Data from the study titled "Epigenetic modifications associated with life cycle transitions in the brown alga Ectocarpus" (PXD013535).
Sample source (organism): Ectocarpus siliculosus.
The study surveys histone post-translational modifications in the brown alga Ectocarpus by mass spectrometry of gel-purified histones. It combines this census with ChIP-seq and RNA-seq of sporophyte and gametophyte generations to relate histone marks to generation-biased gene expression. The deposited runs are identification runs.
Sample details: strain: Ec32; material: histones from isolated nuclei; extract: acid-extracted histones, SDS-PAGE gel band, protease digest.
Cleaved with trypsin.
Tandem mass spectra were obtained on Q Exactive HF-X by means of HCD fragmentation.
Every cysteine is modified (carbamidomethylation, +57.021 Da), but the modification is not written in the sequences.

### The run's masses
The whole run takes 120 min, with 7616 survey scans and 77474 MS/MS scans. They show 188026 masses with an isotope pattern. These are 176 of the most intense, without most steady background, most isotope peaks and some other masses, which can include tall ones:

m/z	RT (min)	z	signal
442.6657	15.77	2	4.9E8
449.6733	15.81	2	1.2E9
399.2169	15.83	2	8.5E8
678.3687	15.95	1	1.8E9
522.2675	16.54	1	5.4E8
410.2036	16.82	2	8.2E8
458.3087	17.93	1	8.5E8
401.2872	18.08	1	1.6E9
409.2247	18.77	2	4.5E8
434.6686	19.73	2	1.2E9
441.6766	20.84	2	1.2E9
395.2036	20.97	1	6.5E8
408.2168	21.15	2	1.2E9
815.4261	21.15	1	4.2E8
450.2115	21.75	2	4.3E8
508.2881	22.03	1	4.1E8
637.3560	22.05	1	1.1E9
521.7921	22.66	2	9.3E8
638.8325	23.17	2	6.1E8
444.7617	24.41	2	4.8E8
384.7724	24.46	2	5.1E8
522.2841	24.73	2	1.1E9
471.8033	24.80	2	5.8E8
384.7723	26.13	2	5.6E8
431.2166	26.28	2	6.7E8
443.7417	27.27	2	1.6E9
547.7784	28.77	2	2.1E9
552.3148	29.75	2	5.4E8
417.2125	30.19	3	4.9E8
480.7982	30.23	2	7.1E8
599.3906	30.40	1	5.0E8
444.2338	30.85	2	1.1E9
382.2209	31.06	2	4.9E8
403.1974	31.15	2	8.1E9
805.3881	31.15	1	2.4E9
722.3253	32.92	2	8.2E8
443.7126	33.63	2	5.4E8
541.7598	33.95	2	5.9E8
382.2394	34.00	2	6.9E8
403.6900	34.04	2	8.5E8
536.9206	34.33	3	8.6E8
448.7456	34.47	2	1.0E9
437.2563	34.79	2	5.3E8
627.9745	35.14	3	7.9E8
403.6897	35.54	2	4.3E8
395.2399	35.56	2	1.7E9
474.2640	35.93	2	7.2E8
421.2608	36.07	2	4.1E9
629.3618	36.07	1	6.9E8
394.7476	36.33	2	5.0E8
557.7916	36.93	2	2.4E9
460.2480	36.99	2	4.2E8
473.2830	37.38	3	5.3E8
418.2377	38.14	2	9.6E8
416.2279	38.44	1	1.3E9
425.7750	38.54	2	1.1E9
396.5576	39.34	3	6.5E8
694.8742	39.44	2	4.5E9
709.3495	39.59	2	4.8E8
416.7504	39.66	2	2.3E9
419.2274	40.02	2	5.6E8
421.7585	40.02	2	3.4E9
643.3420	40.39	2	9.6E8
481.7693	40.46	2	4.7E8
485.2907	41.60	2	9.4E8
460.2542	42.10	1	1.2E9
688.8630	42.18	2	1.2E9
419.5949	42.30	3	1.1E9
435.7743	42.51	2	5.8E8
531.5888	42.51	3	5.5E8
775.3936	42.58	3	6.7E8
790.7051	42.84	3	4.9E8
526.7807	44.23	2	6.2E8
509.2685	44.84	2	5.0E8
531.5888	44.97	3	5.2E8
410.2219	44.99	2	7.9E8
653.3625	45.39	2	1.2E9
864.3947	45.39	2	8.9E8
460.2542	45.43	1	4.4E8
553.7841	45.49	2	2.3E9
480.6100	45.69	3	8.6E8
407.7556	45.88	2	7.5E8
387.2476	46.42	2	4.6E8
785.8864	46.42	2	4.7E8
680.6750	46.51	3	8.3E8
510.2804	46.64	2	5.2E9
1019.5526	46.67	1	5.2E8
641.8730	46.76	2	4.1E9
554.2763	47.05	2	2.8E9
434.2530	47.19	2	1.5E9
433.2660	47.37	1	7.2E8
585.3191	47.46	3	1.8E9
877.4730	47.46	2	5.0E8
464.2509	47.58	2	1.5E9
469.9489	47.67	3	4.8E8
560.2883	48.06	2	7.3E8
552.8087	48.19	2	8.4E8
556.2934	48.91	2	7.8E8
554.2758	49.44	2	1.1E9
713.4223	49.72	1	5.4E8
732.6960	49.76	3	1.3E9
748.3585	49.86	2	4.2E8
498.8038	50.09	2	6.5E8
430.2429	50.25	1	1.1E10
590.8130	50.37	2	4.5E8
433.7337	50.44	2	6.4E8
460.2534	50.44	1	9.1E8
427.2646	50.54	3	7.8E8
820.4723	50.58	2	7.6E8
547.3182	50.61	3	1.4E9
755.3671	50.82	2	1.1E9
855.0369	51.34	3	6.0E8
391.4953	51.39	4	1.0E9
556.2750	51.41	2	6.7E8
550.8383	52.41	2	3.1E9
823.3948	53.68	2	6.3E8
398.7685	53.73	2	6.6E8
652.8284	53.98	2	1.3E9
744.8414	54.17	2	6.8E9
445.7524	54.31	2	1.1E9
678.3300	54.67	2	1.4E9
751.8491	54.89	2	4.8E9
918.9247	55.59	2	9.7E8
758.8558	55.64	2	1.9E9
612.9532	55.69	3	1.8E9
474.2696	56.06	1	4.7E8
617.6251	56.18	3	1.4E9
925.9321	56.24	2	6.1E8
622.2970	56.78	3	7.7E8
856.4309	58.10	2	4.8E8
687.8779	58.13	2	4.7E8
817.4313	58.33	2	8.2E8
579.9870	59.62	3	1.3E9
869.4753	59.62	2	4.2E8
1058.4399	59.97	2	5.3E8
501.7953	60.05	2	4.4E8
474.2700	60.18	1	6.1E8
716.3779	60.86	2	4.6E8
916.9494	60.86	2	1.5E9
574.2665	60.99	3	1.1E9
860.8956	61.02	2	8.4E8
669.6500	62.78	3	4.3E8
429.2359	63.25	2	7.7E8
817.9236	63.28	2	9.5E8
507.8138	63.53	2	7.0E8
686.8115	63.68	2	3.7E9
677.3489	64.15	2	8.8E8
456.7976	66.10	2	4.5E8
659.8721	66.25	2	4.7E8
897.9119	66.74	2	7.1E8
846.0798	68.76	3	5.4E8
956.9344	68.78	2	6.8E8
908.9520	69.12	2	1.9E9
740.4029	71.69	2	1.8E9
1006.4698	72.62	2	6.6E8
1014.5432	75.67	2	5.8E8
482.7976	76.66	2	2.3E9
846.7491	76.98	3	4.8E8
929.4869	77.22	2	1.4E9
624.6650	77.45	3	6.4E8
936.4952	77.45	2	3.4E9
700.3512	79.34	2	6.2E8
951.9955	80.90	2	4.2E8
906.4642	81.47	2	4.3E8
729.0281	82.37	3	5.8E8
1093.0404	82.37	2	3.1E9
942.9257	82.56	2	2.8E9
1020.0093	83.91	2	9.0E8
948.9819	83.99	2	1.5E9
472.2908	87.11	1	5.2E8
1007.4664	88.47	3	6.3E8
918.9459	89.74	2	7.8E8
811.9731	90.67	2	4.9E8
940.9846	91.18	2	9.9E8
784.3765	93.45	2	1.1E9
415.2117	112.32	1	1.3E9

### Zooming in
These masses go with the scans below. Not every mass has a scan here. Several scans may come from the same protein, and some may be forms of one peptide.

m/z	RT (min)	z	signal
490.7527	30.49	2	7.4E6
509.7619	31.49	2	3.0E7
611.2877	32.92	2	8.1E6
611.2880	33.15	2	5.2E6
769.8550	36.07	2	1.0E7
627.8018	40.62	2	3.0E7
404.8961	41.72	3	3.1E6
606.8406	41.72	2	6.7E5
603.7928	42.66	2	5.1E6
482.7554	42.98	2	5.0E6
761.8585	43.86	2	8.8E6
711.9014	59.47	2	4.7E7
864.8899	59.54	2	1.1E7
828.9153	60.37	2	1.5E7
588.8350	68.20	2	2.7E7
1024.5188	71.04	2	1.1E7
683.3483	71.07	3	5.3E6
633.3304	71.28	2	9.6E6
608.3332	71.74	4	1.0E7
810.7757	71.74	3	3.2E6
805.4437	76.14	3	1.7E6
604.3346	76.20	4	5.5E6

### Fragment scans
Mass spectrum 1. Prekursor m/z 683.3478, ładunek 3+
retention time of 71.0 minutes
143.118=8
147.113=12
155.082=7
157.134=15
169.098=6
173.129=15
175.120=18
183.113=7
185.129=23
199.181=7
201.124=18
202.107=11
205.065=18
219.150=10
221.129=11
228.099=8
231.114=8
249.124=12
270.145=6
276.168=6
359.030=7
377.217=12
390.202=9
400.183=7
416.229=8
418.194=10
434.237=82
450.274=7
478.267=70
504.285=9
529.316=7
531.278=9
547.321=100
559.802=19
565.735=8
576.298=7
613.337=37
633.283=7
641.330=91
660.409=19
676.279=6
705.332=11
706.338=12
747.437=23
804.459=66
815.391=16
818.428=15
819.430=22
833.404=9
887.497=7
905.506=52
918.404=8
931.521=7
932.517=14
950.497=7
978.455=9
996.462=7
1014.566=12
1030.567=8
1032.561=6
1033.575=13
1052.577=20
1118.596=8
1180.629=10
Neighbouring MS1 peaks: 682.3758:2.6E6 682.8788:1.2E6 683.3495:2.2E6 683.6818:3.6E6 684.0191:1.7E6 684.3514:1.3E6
Peaks accounted for: y1 +R 175.120, y2 +T 276.168, y3 +T 377.217, y4 +G 434.237, y5 +I 547.321, y6 +I 660.409, y7 +S 747.437, y8 +G 804.459, y9 +T 905.506, y10 +F 1052.577, b2 +IS 201.124, b6 531.278, b10 833.404, b11 +Y 996.462, y4-H2O 416.229, y5-H2O 529.316, y9-H2O 887.497, b2-H2O 183.113, b3-H2O 270.145, b10-H2O 815.391, b11-H2O 978.455, a2 173.129, FT-CO internal 221.129, FT-H2O internal 231.114, FT internal 249.124
Rank 1: ISSSGVSGASYFTGSIIGTTR
Assignment confidence: firm
Protein: Photosystem II stability/assembly factor HCF136 (HCF, D7FML1)

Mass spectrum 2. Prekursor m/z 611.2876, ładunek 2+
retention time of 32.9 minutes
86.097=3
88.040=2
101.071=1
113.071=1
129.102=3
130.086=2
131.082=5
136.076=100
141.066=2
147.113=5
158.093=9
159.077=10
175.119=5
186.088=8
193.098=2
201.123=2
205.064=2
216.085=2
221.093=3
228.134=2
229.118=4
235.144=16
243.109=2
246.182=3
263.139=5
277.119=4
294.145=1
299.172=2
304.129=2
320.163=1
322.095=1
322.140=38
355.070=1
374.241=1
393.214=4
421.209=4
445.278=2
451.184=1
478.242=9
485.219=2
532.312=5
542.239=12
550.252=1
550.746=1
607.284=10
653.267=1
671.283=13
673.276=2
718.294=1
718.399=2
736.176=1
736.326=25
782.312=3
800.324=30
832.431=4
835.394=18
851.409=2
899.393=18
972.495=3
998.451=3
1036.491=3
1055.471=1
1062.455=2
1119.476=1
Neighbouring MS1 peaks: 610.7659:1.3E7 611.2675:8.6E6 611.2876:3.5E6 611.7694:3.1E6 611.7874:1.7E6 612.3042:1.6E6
Peaks accounted for: y1 +K 147.113, y2 +V 246.182, y3 +Q 374.241, y4 +A 445.278, y5 +S 532.312, y7 +NW 832.431, y9 +GM[+15.9949] 1036.491, b2 +NA 186.088, b3 +G 243.109, y1-H2O 129.102, y1-NH3 130.086, y9-CH4SO 972.495, a2 158.093, immonium Q 101.071
Rank 1: NAGM[+15.9949]NWSAQVK
Assignment confidence: good
Protein: Photosystem II stability/assembly factor HCF136 (HCF, D7FML1)
Probably mixed in: TGYVEEGYM[+15.9949]R/2 at m/z 610.77, with b2 159.077, y1 175.119, b3 322.140, b4 421.209, y3 485.219, y4 542.239, b5 550.252, y5 671.283, y6 800.324, y7 899.393, y8 1062.455, y9 1119.476

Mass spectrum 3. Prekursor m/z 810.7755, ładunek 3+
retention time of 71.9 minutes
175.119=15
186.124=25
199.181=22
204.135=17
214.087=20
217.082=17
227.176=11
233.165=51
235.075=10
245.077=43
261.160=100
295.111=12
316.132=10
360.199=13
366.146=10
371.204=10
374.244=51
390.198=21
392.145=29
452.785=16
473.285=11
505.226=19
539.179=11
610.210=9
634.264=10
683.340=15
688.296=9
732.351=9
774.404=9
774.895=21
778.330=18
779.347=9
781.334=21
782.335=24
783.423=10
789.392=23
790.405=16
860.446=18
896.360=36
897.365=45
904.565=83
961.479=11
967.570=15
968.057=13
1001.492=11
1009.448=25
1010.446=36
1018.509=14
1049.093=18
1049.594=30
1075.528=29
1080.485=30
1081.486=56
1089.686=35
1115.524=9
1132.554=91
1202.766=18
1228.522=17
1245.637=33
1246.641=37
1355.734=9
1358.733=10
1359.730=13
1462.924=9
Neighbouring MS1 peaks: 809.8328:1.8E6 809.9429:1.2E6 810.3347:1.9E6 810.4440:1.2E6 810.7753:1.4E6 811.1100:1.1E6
Peaks accounted for: y3 +HSK 371.204, y8 904.565, y8++ 452.785, y10 +GK 1089.686, y11 +I 1202.766, y13 +FI 1462.924, y17++ 967.570, y18++ +Y 1049.093, b3-H2O 316.132, y18++ isotope 1049.594
Rank 1: VSM[+15.9949]YNDEIFIIGKPPILLHSK
Assignment confidence: good
Protein: Photosystem II stability/assembly factor HCF136 (HCF, D7FML1)
Probably mixed in: DEFM[+15.9949]ALDFEDGEGK/2 at m/z 809.83, with y2 204.135, b2 245.077, y4 390.198, b3 392.145, y5 505.226, b4 539.179, y7 781.334, y8 896.360, y9 1009.448, y10 1080.485

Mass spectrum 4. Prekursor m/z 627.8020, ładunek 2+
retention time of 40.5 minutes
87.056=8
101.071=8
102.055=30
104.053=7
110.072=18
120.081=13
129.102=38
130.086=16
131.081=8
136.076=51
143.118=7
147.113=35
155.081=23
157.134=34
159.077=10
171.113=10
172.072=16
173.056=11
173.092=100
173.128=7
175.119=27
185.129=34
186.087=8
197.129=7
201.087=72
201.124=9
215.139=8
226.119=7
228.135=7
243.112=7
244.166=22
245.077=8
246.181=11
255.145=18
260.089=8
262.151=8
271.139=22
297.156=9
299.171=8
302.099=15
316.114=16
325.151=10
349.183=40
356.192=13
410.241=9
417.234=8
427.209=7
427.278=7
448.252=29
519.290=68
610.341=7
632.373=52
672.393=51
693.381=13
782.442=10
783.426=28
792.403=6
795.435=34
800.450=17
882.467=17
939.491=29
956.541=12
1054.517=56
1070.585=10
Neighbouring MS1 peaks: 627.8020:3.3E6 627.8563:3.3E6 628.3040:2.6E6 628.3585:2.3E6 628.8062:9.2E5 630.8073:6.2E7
Peaks accounted for: y1 +R 175.119, y2 +S 262.151, y3 +S 349.183, y4 +V 448.252, y5 +A 519.290, y6 +L 632.373, y7 +Y 795.435, y8 +S 882.467, y9 +G 939.491, y10 +D 1054.517, b2 +AE 201.087, b3 +D 316.114, a2 173.092, AV-CO internal 143.118, AV internal 171.113, DG internal 173.056, ED internal 245.077, DGS internal 260.089, EDG internal 302.099, immonium E 102.055, immonium Y 136.076
Rank 1: AEDGSYLAVSSR
Assignment confidence: firm
Protein: Photosystem II stability/assembly factor HCF136 (HCF, D7FML1)
Probably mixed in: LANGVQPTEVVK/2 at m/z 627.85, with y1 147.113, b2 185.129, y2 246.181, b3 299.171, b4 356.192, y6 672.393, y7 800.450, y9 956.541, y10 1070.585

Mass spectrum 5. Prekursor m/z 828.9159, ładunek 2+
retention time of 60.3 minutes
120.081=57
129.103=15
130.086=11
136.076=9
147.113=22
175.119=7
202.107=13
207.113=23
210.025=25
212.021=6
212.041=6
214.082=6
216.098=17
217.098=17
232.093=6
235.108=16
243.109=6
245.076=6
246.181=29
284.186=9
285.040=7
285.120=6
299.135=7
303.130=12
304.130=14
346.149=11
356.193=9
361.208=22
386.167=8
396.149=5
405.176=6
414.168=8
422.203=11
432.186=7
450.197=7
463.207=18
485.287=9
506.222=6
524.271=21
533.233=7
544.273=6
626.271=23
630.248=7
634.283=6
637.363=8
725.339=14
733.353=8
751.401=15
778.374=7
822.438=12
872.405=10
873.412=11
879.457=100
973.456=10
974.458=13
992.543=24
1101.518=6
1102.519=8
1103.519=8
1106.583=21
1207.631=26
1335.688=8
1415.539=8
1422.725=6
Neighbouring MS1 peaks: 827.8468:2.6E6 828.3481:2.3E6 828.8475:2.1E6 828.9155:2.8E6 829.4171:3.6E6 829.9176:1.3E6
Peaks accounted for: y1 +K 147.113, y2 +V 246.181, y3 +D 361.208, y4 +Y 524.271, y6 +NL 751.401, y7 +A 822.438, y8 +G 879.457, y9 +I 992.543, y10 +N 1106.583, y11 +T 1207.631, y13 +GA 1335.688, y14 +S 1422.725, b2 +FS 235.108, b5 +SGA 450.197, b8 +TNI 778.374, y1-H2O 129.103, y1-NH3 130.086, b2-H2O 217.098, b3-H2O 304.130, b5-H2O 432.186, b6-H2O 533.233, a2 207.113, a5 422.203, SSG-H2O internal 214.082, TN internal 216.098, SSG internal 232.093, GAN internal 243.109, SSGA internal 303.130, NIGA internal 356.193, NLYD internal 506.222, immonium F 120.081, immonium Y 136.076
Rank 1: FSSGATNIGANLYDVK
Assignment confidence: firm
Protein: Photosystem II stability/assembly factor HCF136 (HCF, D7FML1)

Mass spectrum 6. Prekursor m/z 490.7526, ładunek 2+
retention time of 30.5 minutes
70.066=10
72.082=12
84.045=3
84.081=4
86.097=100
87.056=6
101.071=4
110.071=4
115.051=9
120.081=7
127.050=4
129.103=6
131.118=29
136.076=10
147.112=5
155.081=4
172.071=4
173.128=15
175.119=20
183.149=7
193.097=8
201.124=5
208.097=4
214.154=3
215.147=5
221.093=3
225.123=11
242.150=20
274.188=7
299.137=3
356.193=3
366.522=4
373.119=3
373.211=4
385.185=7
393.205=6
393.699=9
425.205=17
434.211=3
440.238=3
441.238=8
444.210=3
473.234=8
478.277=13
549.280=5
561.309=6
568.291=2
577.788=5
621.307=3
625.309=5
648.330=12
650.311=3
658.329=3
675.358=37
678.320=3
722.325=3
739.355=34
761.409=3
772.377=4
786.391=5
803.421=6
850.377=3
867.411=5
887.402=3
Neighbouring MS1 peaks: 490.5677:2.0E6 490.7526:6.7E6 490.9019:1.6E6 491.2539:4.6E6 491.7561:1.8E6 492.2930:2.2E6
Peaks accounted for: y1 +R 175.119, y2 +V 274.188, y4 +GF 478.277, y5 +M[+15.9949] 625.309, y6 +N 739.355, y7 +Q 867.411, y7++ 434.211, b2 +IQ 242.150, b3 +N 356.193, y6-CH4SO 675.358, y6-NH3 722.325, y7-CH4SO 803.421, b2-NH3 225.123, a2 214.154, immonium V 72.082, immonium Q-NH3 84.045, immonium L/I 86.097, immonium N 87.056, immonium Q 101.071, immonium F 120.081
Rank 1: IQNM[+15.9949]GFVR
Assignment confidence: firm
Protein: Photosystem II stability/assembly factor HCF136 (HCF, D7FML1)

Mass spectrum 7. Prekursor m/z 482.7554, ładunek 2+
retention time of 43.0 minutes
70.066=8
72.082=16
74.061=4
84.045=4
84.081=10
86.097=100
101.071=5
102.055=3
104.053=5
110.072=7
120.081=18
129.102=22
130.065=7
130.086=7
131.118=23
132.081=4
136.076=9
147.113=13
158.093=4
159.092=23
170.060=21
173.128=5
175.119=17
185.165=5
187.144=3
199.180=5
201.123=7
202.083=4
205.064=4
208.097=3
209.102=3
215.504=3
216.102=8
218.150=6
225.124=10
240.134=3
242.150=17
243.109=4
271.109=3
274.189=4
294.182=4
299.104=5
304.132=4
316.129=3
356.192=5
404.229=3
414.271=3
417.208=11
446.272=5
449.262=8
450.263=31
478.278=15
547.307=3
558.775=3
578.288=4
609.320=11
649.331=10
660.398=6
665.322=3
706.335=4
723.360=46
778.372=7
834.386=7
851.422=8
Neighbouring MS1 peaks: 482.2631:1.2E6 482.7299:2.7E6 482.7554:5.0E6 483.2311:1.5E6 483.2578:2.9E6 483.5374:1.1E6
Compared with scan 6, this peptide measures about 15.99 Da lighter. Shared peaks include that scan's b2, b3, y1, y2 and y4. Shifted by that mass: that scan's y5 to 609.320, y6 to 723.360, y7 to 851.422.
Peaks accounted for: y1 +R 175.119, y2 +V 274.189, y4 +GF 478.278, y5 +M 609.320, y6 +N 723.360, y7 +Q 851.422, b2 +IQ 242.150, b3 +N 356.192, y1-NH3 158.093, y3-NH3 404.229, y6-NH3 706.335, y7-NH3 834.386, b2-NH3 225.124, QN internal 243.109, immonium V 72.082, immonium Q-NH3 84.045, immonium L/I 86.097, immonium Q 101.071, immonium M 104.053, immonium F 120.081
Rank 1: IQNMGFVR
Assignment confidence: firm
Protein: Photosystem II stability/assembly factor HCF136 (HCF, D7FML1)

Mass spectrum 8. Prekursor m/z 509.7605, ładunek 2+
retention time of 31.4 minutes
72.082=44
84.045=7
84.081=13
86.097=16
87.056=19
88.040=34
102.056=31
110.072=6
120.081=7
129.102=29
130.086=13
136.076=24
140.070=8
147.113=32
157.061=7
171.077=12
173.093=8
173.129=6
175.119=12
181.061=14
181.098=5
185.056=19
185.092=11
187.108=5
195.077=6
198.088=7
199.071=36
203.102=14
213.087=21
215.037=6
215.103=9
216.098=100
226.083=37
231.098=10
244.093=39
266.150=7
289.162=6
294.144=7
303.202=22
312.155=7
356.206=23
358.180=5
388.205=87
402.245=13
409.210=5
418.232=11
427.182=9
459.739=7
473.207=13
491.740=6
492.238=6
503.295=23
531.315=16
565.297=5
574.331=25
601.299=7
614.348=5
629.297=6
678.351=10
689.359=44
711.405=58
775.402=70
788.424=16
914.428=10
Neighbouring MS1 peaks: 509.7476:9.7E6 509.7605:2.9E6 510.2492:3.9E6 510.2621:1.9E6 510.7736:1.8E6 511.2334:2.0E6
Peaks accounted for: y1 +R 175.119, y2 +N 289.162, y3 +L 402.245, y4 +T 503.295, y5 +A 574.331, y6 +D 689.359, y7 +V 788.424, b2 +ET 231.098, b2-H2O 213.087, b3-H2O 312.155, b4-H2O 427.182, a1 102.056, a2 203.102, immonium V 72.082, immonium E-H2O 84.045, immonium L/I 86.097, immonium N 87.056, immonium D 88.040
Rank 1: ETVDATLNR
Assignment confidence: firm
Protein: Photosystem II stability/assembly factor HCF136 (HCF, D7FML1)
Probably mixed in: NEPM[+15.9949]IDGVK/2 at m/z 509.75, with y1 147.113, b2 244.093, y3 303.202, y4 418.232, y5 531.315, y6 678.351, y7 775.402

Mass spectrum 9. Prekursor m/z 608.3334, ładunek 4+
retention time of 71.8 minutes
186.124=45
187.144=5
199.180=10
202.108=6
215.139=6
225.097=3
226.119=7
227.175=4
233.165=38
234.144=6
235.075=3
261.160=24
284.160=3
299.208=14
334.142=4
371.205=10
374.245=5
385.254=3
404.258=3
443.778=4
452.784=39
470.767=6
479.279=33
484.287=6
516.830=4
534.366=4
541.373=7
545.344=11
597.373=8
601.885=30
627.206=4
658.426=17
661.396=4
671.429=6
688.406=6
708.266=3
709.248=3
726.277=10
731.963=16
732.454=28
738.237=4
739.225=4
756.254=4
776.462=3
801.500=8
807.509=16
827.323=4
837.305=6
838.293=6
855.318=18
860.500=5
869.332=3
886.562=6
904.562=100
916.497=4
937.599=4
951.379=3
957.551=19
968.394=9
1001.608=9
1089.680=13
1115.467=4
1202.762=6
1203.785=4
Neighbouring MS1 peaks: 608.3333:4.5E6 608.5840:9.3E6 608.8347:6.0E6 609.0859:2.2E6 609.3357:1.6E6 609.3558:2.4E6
Same neutral mass as scan 3, at another charge and at about the same time. Shared peaks include that scan's y3, y8, y8++, y10 and y11.
Peaks accounted for: y2 +SK 234.144, y3 +H 371.205, y4 +L 484.287, y5 +L 597.373, y7 +PI 807.509, y7++ 404.258, y8 +P 904.562, y8++ 452.784, y9++ +K 516.830, y10 +G 1089.680, y10++ 545.344, y11 +I 1202.762, y11++ 601.885, y12++ +I 658.426, y13++ +F 731.963, b3 +VSM[+15.9949] 334.142, b6 +YND 726.277, b7 +E 855.318, b8 +I 968.394, b9 +F 1115.467, y8-H2O++ 443.778, b6-H2O 708.266, b6-NH3 709.248, b7-H2O 837.305, b7-NH3 838.293, b8-NH3 951.379, a7 827.323, GK internal 186.124, II-CO internal 199.180, HS internal 225.097, II internal 227.175, IF-CO internal 233.165, SM[+15.9949] internal 235.075, IF internal 261.160, IGK internal 299.208, IFI internal 374.245, PPILL internal 534.366
Rank 1: VSM[+15.9949]YNDEIFIIGKPPILLHSK
Assignment confidence: firm
Protein: Photosystem II stability/assembly factor HCF136 (HCF, D7FML1)

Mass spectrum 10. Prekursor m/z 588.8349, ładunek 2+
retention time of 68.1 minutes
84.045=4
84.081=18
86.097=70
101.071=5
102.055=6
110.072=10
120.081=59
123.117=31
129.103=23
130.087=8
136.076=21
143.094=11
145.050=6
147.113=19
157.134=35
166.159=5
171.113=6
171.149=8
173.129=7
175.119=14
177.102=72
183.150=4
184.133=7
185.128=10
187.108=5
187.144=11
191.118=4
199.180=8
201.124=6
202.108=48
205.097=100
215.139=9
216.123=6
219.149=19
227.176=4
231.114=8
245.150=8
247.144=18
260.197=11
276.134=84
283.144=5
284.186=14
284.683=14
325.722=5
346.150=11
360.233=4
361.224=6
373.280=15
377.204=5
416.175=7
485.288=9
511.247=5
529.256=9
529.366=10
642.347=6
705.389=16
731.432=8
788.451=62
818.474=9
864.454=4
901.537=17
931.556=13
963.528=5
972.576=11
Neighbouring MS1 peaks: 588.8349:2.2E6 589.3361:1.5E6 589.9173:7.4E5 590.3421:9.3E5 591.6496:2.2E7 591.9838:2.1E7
Peaks accounted for: y1 +K 147.113, y2 +L 260.197, y3 +L 373.280, y7 731.432, y8 +G 788.451, y9 +I 901.537, y10 +A 972.576, b2 +GF 205.097, b3 +A 276.134, y1-H2O 129.103, y1-NH3 130.087, a2 177.102, AI-CO internal 157.134, IG internal 171.113, AI internal 185.128, LL-CO internal 199.180, LL internal 227.176, immonium K-NH3 84.081, immonium L/I 86.097, immonium F 120.081
Rank 1: GFAIGSDGVLLK
Assignment confidence: firm
Protein: Photosystem II stability/assembly factor HCF136 (HCF, D7FML1)

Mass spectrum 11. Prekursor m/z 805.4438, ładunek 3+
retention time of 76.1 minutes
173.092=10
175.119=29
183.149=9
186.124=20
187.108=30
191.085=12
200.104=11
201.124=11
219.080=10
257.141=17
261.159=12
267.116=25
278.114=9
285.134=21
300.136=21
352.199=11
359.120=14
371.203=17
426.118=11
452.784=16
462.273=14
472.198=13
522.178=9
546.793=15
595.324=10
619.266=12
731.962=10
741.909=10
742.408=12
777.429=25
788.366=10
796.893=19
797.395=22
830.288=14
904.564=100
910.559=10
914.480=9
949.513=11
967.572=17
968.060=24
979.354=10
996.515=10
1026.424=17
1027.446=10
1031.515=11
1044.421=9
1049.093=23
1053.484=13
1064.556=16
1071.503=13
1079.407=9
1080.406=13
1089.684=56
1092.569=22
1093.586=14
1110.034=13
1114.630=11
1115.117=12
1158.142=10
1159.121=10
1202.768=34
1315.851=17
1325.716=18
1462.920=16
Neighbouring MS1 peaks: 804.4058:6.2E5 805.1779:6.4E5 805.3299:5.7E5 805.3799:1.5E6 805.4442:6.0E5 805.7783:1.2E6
Relative to scan 9, this peptide measures about 15.99 Da lighter. The peaks in common include that scan's y3, y8, y8++, y10, y11 and y13++.
Peaks accounted for: y3 +HSK 371.203, y8 904.564, y8++ 452.784, y10 +GK 1089.684, y11 +I 1202.768, y12 +I 1315.851, y13 +F 1462.920, y13++ 731.962, y17++ 967.572, y18++ +Y 1049.093, y20++ +SM 1158.142, b2 +VS 187.108, b3-H2O 300.136, NDE internal 359.120
Rank 1: VSMYNDEIFIIGKPPILLHSK
Assignment confidence: firm
Protein: Photosystem II stability/assembly factor HCF136 (HCF, D7FML1)

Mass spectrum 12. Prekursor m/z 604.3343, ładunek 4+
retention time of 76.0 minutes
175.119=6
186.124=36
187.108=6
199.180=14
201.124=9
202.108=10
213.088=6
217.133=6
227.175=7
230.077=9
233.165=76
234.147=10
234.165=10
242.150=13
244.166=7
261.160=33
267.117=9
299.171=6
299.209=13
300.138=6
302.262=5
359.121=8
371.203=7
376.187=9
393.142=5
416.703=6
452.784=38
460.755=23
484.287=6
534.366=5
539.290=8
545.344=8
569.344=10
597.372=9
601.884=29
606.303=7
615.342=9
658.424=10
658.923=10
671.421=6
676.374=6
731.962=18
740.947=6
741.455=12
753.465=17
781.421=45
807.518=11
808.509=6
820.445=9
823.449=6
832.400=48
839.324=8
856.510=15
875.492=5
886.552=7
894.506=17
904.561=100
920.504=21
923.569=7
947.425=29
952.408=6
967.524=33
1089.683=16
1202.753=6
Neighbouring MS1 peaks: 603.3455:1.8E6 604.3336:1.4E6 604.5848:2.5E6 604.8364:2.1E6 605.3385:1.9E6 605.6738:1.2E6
Same neutral mass as scan 11, at another charge and at about the same time. Shared peaks include that scan's b2, y3, y8, y8++, y10, y11 and y13++.
Peaks accounted for: y2 +SK 234.147, y3 +H 371.203, y4 +L 484.287, y5 +L 597.372, y7 +PI 807.518, y8 +P 904.561, y8++ 452.784, y10 +GK 1089.683, y10++ 545.344, y11 +I 1202.753, y11++ 601.884, y12++ +I 658.424, y13++ +F 731.962, b2 +VS 187.108, b7 839.324, b8 +I 952.408, y8-H2O 886.552, b3-H2O 300.138, IGK internal 299.209, NDE internal 359.121, YND internal 393.142, PPILL internal 534.366, PPILLH internal 671.421, y12++ isotope 658.923
Rank 1: VSMYNDEIFIIGKPPILLHSK
Assignment confidence: firm
Protein: Photosystem II stability/assembly factor HCF136 (HCF, D7FML1)
Probably mixed in: FLDPEWWSK/2 at m/z 604.29, with b2 261.160, b3 376.187, y4 606.303, y6 832.400, y7 947.425

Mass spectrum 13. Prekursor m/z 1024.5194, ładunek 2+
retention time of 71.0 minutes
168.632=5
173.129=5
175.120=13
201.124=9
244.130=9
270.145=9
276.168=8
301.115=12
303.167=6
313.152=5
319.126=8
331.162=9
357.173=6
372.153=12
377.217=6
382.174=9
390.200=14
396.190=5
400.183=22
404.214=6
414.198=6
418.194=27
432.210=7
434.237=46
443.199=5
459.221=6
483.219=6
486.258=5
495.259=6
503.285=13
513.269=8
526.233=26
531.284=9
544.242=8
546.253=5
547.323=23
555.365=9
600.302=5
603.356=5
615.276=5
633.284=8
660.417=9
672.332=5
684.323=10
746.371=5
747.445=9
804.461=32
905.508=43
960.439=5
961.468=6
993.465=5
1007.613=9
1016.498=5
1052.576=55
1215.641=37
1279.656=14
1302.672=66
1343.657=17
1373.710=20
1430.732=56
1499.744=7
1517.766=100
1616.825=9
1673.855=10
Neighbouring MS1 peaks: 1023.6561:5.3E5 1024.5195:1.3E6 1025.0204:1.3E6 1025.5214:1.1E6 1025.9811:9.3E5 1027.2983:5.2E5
The same neutral mass as scan 1, in a different charge state and at about the same time. The peaks in common include scan 1's y2, y3, y4, y5, y7, y8, y9 and y10.
Peaks accounted for: y1 +R 175.120, y2 +T 276.168, y3 +T 377.217, y4 +G 434.237, y5 +I 547.323, y7 +SI 747.445, y8 +G 804.461, y9 +T 905.508, y10 +F 1052.576, y11 +Y 1215.641, y12 +S 1302.672, y13 +A 1373.710, y14 +G 1430.732, y15 +S 1517.766, y16 +V 1616.825, y17 +G 1673.855, b2 +IS 201.124, b5 +SSG 432.210, b6 +V 531.284, b9 +SGA 746.371, y15-H2O 1499.744, b3-H2O 270.145, b5-H2O 414.198, b6-H2O 513.269, b7-H2O 600.302, a2 173.129, a5 404.214, a6 503.285, SGV internal 244.130, SSSG internal 319.126, SSGV internal 331.162
Rank 1: ISSSGVSGASYFTGSIIGTTR
Assignment confidence: firm
Protein: Photosystem II stability/assembly factor HCF136 (HCF, D7FML1)

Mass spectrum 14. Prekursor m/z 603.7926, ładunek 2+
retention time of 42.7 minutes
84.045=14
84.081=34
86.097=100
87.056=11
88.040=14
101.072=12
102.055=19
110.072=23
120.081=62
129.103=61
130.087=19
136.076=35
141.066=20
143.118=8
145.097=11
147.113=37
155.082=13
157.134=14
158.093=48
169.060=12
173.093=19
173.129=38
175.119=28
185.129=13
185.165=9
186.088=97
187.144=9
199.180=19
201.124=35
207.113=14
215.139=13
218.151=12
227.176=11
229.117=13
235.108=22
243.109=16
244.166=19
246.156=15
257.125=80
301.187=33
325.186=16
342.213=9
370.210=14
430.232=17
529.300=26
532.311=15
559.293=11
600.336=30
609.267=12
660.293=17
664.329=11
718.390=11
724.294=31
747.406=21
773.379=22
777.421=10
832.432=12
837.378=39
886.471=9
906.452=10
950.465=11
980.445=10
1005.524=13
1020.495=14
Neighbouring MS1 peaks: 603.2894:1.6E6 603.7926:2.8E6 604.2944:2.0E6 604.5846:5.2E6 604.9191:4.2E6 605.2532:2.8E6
Peaks accounted for: y1 +K 147.113, y5 532.311, y6 +W 718.390, y7 +N 832.432, y9 +GM 1020.495, b2 +NA 186.088, b3 +G 243.109, y1-H2O 129.103, y1-NH3 130.087, b2-NH3 169.060, a1 87.056, a2 158.093, immonium Q-NH3 84.045, immonium K-NH3 84.081, immonium Q 101.072
Rank 1: NAGMNWSAQVK isolated at M+1
Assignment confidence: firm
Protein: Photosystem II stability/assembly factor HCF136 (HCF, D7FML1)

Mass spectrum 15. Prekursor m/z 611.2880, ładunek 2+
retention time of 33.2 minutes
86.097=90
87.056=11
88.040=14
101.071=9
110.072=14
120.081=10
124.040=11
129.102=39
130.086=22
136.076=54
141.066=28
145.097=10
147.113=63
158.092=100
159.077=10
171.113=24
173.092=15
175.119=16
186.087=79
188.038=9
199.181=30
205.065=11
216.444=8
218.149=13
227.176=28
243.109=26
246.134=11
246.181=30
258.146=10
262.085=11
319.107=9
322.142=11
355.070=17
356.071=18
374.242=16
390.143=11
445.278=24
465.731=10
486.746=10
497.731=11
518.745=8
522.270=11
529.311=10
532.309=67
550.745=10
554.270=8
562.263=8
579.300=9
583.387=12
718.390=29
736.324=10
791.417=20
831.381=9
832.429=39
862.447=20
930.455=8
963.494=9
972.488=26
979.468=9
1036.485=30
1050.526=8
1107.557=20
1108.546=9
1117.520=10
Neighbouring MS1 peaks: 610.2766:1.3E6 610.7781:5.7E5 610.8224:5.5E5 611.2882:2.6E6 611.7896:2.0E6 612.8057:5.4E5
Same precursor as scan 2 and at about the same time. Shared peaks include that scan's b3, y1, y2, y3, y4, y5, y7 and y9.
Peaks accounted for: y1 +K 147.113, y2 +V 246.181, y3 +Q 374.242, y4 +A 445.278, y5 +S 532.309, y6 +W 718.390, y7 +N 832.429, y8 +M[+15.9949] 979.468, y9 +G 1036.485, y9++ 518.745, y10++ +A 554.270, b2 +NA 186.087, b3 +G 243.109, b4 +M[+15.9949] 390.143, y1-H2O 129.102, y1-NH3 130.086, y5-NH3++ 258.146, y9-CH4SO 972.488, y9-CH4SO++ 486.746, y10-CH4SO++ 522.270, a1 87.056, a2 158.092, SA-H2O internal 141.066, SA internal 159.077, GM[+15.9949] internal 205.065, M[+15.9949]N internal 262.085, GM[+15.9949]N internal 319.107, immonium Q 101.071
Rank 1: NAGM[+15.9949]NWSAQVK
Assignment confidence: firm
Protein: Photosystem II stability/assembly factor HCF136 (HCF, D7FML1)

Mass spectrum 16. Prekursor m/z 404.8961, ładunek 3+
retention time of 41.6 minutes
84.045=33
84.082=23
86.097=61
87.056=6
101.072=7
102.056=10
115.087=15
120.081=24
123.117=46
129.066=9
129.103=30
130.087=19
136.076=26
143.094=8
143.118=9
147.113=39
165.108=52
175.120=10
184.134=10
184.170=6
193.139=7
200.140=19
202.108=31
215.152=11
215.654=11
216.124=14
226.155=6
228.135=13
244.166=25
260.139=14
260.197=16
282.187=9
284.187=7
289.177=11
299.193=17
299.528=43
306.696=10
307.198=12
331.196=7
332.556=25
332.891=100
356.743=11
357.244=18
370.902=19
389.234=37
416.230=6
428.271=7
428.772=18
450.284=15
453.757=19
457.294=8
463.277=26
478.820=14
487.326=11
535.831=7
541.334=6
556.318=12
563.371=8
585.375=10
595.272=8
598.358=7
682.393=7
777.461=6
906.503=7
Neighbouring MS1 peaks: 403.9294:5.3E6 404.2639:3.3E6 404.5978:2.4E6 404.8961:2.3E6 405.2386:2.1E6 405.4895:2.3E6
Peaks accounted for: y1 +K 147.113, y2 +P 244.166, y3 +S 331.196, y5 +PL 541.334, y8++ +ERV 463.277, y9++ +W 556.318, y1-H2O 129.103, y1-NH3 130.087, y2-H2O 226.155, a2 260.139, immonium E-H2O 84.045, immonium K-NH3 84.082, immonium L/I 86.097, immonium E 102.056
Rank 1: TWERVPLSPK
Assignment confidence: firm
Protein: Photosystem II stability/assembly factor HCF136 (HCF, D7FML1)

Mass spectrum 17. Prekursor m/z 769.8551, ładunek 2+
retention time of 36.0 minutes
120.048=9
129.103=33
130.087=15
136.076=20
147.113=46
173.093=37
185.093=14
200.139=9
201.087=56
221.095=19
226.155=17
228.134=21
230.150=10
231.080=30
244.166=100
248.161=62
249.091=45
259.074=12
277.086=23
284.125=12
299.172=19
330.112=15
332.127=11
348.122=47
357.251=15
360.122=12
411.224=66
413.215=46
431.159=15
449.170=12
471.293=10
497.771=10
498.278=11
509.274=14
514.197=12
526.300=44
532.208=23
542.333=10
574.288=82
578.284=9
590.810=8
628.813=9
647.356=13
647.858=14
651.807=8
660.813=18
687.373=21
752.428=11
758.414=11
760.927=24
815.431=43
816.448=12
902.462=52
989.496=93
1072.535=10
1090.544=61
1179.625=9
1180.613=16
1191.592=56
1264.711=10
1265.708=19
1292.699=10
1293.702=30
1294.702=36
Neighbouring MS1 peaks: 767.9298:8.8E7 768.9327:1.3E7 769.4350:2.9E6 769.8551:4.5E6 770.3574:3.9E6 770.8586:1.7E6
Peaks accounted for: y1 +K 147.113, y2 +T 248.161, y3 +Y 411.224, y4 +Y 574.288, y5 +I 687.373, y6 +A 758.414, y7 +G 815.431, y8 +S 902.462, y9 +S 989.496, y10 +T 1090.544, y11 +T 1191.592, b2 +AE 201.087, b3 +M[+15.9949] 348.122, b4 +T 449.170, y1-H2O 129.103, y1-NH3 130.087, y2-H2O 230.150, y10-H2O 1072.535, y12-H2O++ 660.813, b3-CH4SO 284.125, b3-H2O 330.112, b4-H2O 431.159, b5-H2O 532.208, a2 173.093, M[+15.9949]T-CO internal 221.095, M[+15.9949]T-H2O internal 231.080, M[+15.9949]T internal 249.091, EM[+15.9949]-H2O internal 259.074, EM[+15.9949] internal 277.086, immonium Y 136.076
Rank 1: AEM[+15.9949]TTSSGAIYYTK
Assignment confidence: firm
Protein: Photosystem II stability/assembly factor HCF136 (HCF, D7FML1)

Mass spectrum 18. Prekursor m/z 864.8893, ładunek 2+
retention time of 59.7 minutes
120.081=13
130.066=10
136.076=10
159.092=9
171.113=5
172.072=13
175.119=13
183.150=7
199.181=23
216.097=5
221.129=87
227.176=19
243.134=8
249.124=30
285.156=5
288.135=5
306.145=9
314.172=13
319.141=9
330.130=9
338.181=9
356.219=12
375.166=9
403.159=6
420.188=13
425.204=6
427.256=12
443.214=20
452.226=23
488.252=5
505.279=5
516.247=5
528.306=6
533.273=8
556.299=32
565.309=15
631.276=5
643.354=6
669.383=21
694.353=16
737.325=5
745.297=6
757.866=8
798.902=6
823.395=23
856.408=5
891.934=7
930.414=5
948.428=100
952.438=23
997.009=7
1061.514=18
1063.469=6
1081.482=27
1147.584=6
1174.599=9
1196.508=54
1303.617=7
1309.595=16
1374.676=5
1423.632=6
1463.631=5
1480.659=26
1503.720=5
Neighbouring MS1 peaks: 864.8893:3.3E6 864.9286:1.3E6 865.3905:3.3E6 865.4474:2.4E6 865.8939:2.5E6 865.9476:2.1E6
Peaks accounted for: y1 +R 175.119, y2 +Y 338.181, y3 +N 452.226, y4 +I 565.309, y5 +E 694.353, y6 +E 823.395, y7 +E 952.438, y8 +E 1081.482, y9 +D 1196.508, y10 +L 1309.595, y11 +N 1423.632, y12 +G 1480.659, b2 +TF 249.124, b3 +G 306.145, b4 +N 420.188, b5 +L 533.273, y8-H2O 1063.469, y12-NH3 1463.631, b3-H2O 288.135, b4-NH3 403.159, b5-NH3 516.247, b6-NH3 631.276, a2 221.129, a5 505.279, GN internal 172.072, EI internal 243.134, GNL internal 285.156, FGN internal 319.141, immonium F 120.081, immonium Y 136.076
Rank 1: TFGNLDEEEEINYR
Assignment confidence: firm
Protein: Photosystem II stability/assembly factor HCF136 (HCF, D7FML1)
Probably mixed in: IIEAELIPNSTSEEGK/2 at m/z 865.45, with b2 227.176, b3 356.219, b4 427.256, b5 556.299, b6 669.383, y9 948.428, y10 1061.514, y11 1174.599, y13 1374.676, y14 1503.720

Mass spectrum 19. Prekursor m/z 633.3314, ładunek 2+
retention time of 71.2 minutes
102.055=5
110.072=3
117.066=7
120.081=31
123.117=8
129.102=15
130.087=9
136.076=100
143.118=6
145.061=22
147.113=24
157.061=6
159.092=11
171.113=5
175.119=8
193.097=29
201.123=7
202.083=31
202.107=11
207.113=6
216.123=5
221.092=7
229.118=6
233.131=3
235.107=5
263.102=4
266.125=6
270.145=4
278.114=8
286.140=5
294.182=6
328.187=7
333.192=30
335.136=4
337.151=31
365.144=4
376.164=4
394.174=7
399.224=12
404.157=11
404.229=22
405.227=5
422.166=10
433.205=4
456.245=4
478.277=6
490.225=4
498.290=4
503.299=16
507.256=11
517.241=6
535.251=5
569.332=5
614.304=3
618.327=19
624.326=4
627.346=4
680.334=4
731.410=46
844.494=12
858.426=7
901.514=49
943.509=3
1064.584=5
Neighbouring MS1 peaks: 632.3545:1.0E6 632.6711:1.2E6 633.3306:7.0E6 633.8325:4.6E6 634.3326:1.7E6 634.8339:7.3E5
Peaks accounted for: y1 +K 147.113, y2 +W 333.192, y3 +A 404.229, y4 +V 503.299, y5 +D 618.327, y6 +I 731.410, y7 +I 844.494, y8 +G 901.514, y9 +Y 1064.584, b2 +SG 145.061, b3 +G 202.083, b4 +Y 365.144, b5 +G 422.166, b6 +I 535.251, y1-H2O 129.102, y1-NH3 130.087, b5-H2O 404.157, b6-H2O 517.241, a2 117.066, a4 337.151, a5 394.174, a6 507.256, p-H2O++ 624.326, GI-CO internal 143.118, GI internal 171.113, GY-CO internal 193.097, ID-CO internal 201.123, GY internal 221.092, ID internal 229.118, GGY internal 278.114, DVA internal 286.140, IDV internal 328.187, GGYG internal 335.136, GIID internal 399.224, immonium Y 136.076, immonium W 159.092
Rank 1: SGGYGIIDVAWK
Assignment confidence: firm
Protein: Photosystem II stability/assembly factor HCF136 (HCF, D7FML1)

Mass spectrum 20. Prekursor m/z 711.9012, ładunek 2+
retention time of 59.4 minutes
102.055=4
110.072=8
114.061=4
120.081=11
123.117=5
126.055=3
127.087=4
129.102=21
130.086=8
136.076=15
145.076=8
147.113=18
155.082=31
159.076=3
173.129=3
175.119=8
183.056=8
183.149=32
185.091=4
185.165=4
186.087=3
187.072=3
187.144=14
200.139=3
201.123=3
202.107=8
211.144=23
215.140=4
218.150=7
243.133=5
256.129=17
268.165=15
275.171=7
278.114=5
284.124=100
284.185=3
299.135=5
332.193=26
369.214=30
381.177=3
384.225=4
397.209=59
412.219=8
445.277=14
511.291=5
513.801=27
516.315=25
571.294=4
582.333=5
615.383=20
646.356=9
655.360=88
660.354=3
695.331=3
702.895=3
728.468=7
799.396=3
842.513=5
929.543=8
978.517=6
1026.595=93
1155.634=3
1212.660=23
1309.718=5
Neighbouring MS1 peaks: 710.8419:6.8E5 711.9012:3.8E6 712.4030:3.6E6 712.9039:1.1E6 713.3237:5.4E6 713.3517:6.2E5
Peaks accounted for: y1 +K 147.113, y2 +A 218.150, y3 +G 275.171, y4 +G 332.193, y5 +L 445.277, y6 +A 516.315, y7 +V 615.383, y8 +I 728.468, y9 +N 842.513, y10 +S 929.543, y11 +P 1026.595, y11++ 513.801, y12 +E 1155.634, y13 +G 1212.660, y14 +P 1309.718, y14++ 655.360, b2 +LP 211.144, b3 +G 268.165, b4 +E 397.209, b7 +PSN 695.331, y1-H2O 129.102, y1-NH3 130.086, y2-H2O 200.139, y2-NH3 201.123, y14-H2O++ 646.356, a2 183.149, a4 369.214, p-H2O++ 702.895, PG-CO internal 127.087, PG internal 155.082, GE-CO internal 159.076, PS internal 185.091, GGA internal 186.087, GE internal 187.072, PGE internal 284.124, PSN internal 299.135, PGEP internal 381.177, PSNI internal 412.219, PSNIV internal 511.291, immonium E 102.055
Rank 1: LPGEPSNIVALGGAK
Assignment confidence: firm
Protein: Photosystem II stability/assembly factor HCF136 (HCF, D7FML1)

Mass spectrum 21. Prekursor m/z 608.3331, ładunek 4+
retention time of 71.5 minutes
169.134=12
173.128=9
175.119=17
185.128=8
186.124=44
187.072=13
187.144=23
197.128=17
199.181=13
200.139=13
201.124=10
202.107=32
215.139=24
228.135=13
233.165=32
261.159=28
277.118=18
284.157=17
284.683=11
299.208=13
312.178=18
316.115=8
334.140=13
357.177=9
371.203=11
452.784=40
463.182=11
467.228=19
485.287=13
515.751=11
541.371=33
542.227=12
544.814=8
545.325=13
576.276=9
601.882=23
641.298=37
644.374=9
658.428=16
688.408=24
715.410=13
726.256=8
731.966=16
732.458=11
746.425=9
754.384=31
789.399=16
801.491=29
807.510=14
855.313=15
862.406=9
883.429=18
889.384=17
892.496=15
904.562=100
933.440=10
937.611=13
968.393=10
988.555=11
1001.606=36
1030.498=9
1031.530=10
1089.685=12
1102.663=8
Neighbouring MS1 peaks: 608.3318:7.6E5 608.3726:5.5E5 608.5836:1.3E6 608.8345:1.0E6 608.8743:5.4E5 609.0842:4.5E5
Same precursor as scan 9 and at about the same time. Shared peaks include that scan's y3, y7, y8, y8++, y10, y11++, y12++ and y13++.
Peaks accounted for: y3 +HSK 371.203, y7 807.510, y8 +P 904.562, y8++ 452.784, y10 +GK 1089.685, y11++ +I 601.882, y12++ +I 658.428, y13++ +F 731.966, b3 +VSM[+15.9949] 334.140, b7 855.313, b8 +I 968.393, IGK internal 299.208
Rank 1: VSM[+15.9949]YNDEIFIIGKPPILLHSK
Assignment confidence: good
Protein: Photosystem II stability/assembly factor HCF136 (HCF, D7FML1)

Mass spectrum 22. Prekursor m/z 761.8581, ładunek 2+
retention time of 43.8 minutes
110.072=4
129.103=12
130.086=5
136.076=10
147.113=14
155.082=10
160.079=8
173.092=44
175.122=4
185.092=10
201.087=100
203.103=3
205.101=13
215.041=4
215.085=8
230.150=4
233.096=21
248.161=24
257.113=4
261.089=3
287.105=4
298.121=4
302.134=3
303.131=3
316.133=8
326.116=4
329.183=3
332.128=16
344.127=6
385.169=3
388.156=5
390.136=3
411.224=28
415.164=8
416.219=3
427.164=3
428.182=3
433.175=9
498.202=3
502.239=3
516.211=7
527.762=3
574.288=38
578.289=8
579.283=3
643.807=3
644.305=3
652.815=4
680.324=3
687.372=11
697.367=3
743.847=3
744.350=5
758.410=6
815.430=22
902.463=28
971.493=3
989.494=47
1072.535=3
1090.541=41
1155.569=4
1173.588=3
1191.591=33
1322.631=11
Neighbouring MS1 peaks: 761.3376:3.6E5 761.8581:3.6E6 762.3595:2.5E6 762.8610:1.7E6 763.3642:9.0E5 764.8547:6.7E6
Relative to scan 17, the neutral mass is about 15.99 Da lighter. The peaks in common include that scan's y4, y5, y6, y7, y8, y9, y10 and y11. Shifted by that mass: scan 17's b3 to 332.128, b4 to 433.175.
Peaks accounted for: y1 +K 147.113, y2 +T 248.161, y3 +Y 411.224, y4 +Y 574.288, y5 +I 687.372, y6 +A 758.410, y7 +G 815.430, y8 +S 902.463, y9 +S 989.494, y10 +T 1090.541, y11 +T 1191.591, y12 +M 1322.631, b2 +AE 201.087, b3 +M 332.128, b4 +T 433.175, y1-H2O 129.103, y1-NH3 130.086, y2-H2O 230.150, y9-H2O 971.493, y10-H2O 1072.535, y11-H2O 1173.588, y12-H2O++ 652.815, b4-H2O 415.164, b5-H2O 516.211, a2 173.092, TT-H2O internal 185.092, TT internal 203.103, MT-CO internal 205.101, MT-H2O internal 215.085, MT internal 233.096, EM internal 261.089, SSGA internal 303.131, SGAI internal 329.183, YYT internal 428.182, immonium Y 136.076
Rank 1: AEMTTSSGAIYYTK
Assignment confidence: firm
Protein: Photosystem II stability/assembly factor HCF136 (HCF, D7FML1)

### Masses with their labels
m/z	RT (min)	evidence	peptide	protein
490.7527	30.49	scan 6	IQNM[+15.9949]GFVR	HCF
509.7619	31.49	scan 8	ETVDATLNR	HCF
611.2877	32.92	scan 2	NAGM[+15.9949]NWSAQVK	HCF
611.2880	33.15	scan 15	NAGM[+15.9949]NWSAQVK	HCF
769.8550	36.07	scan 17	AEM[+15.9949]TTSSGAIYYTK	HCF
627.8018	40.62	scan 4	AEDGSYLAVSSR	HCF
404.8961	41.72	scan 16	TWERVPLSPK	HCF
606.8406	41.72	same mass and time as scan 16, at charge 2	TWERVPLSPK	HCF
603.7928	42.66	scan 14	NAGMNWSAQVK isolated at M+1	HCF
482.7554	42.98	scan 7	IQNMGFVR	HCF
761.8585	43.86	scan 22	AEMTTSSGAIYYTK	HCF
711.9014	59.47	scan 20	LPGEPSNIVALGGAK	HCF
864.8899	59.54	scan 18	TFGNLDEEEEINYR	HCF
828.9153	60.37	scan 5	FSSGATNIGANLYDVK	HCF
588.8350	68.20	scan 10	GFAIGSDGVLLK	HCF
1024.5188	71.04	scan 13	ISSSGVSGASYFTGSIIGTTR	HCF
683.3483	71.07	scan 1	ISSSGVSGASYFTGSIIGTTR	HCF
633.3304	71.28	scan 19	SGGYGIIDVAWK	HCF
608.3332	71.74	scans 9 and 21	VSM[+15.9949]YNDEIFIIGKPPILLHSK	HCF
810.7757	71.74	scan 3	VSM[+15.9949]YNDEIFIIGKPPILLHSK	HCF
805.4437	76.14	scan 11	VSMYNDEIFIIGKPPILLHSK	HCF
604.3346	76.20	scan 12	VSMYNDEIFIIGKPPILLHSK	HCF

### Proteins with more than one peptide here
- Scans 1, 2, 3, 4, 5, 6, 7, 8, 9, 10, 11, 12, 13, 14, 15, 16, 17, 18, 19, 20, 21 and 22: 13 peptides of Photosystem II stability/assembly factor HCF136 (HCF, D7FML1). These scans cover residues 145-158, 162-182, 187-278, 303-310, 348-359, 385-400 and 407-418 of its 424 residues.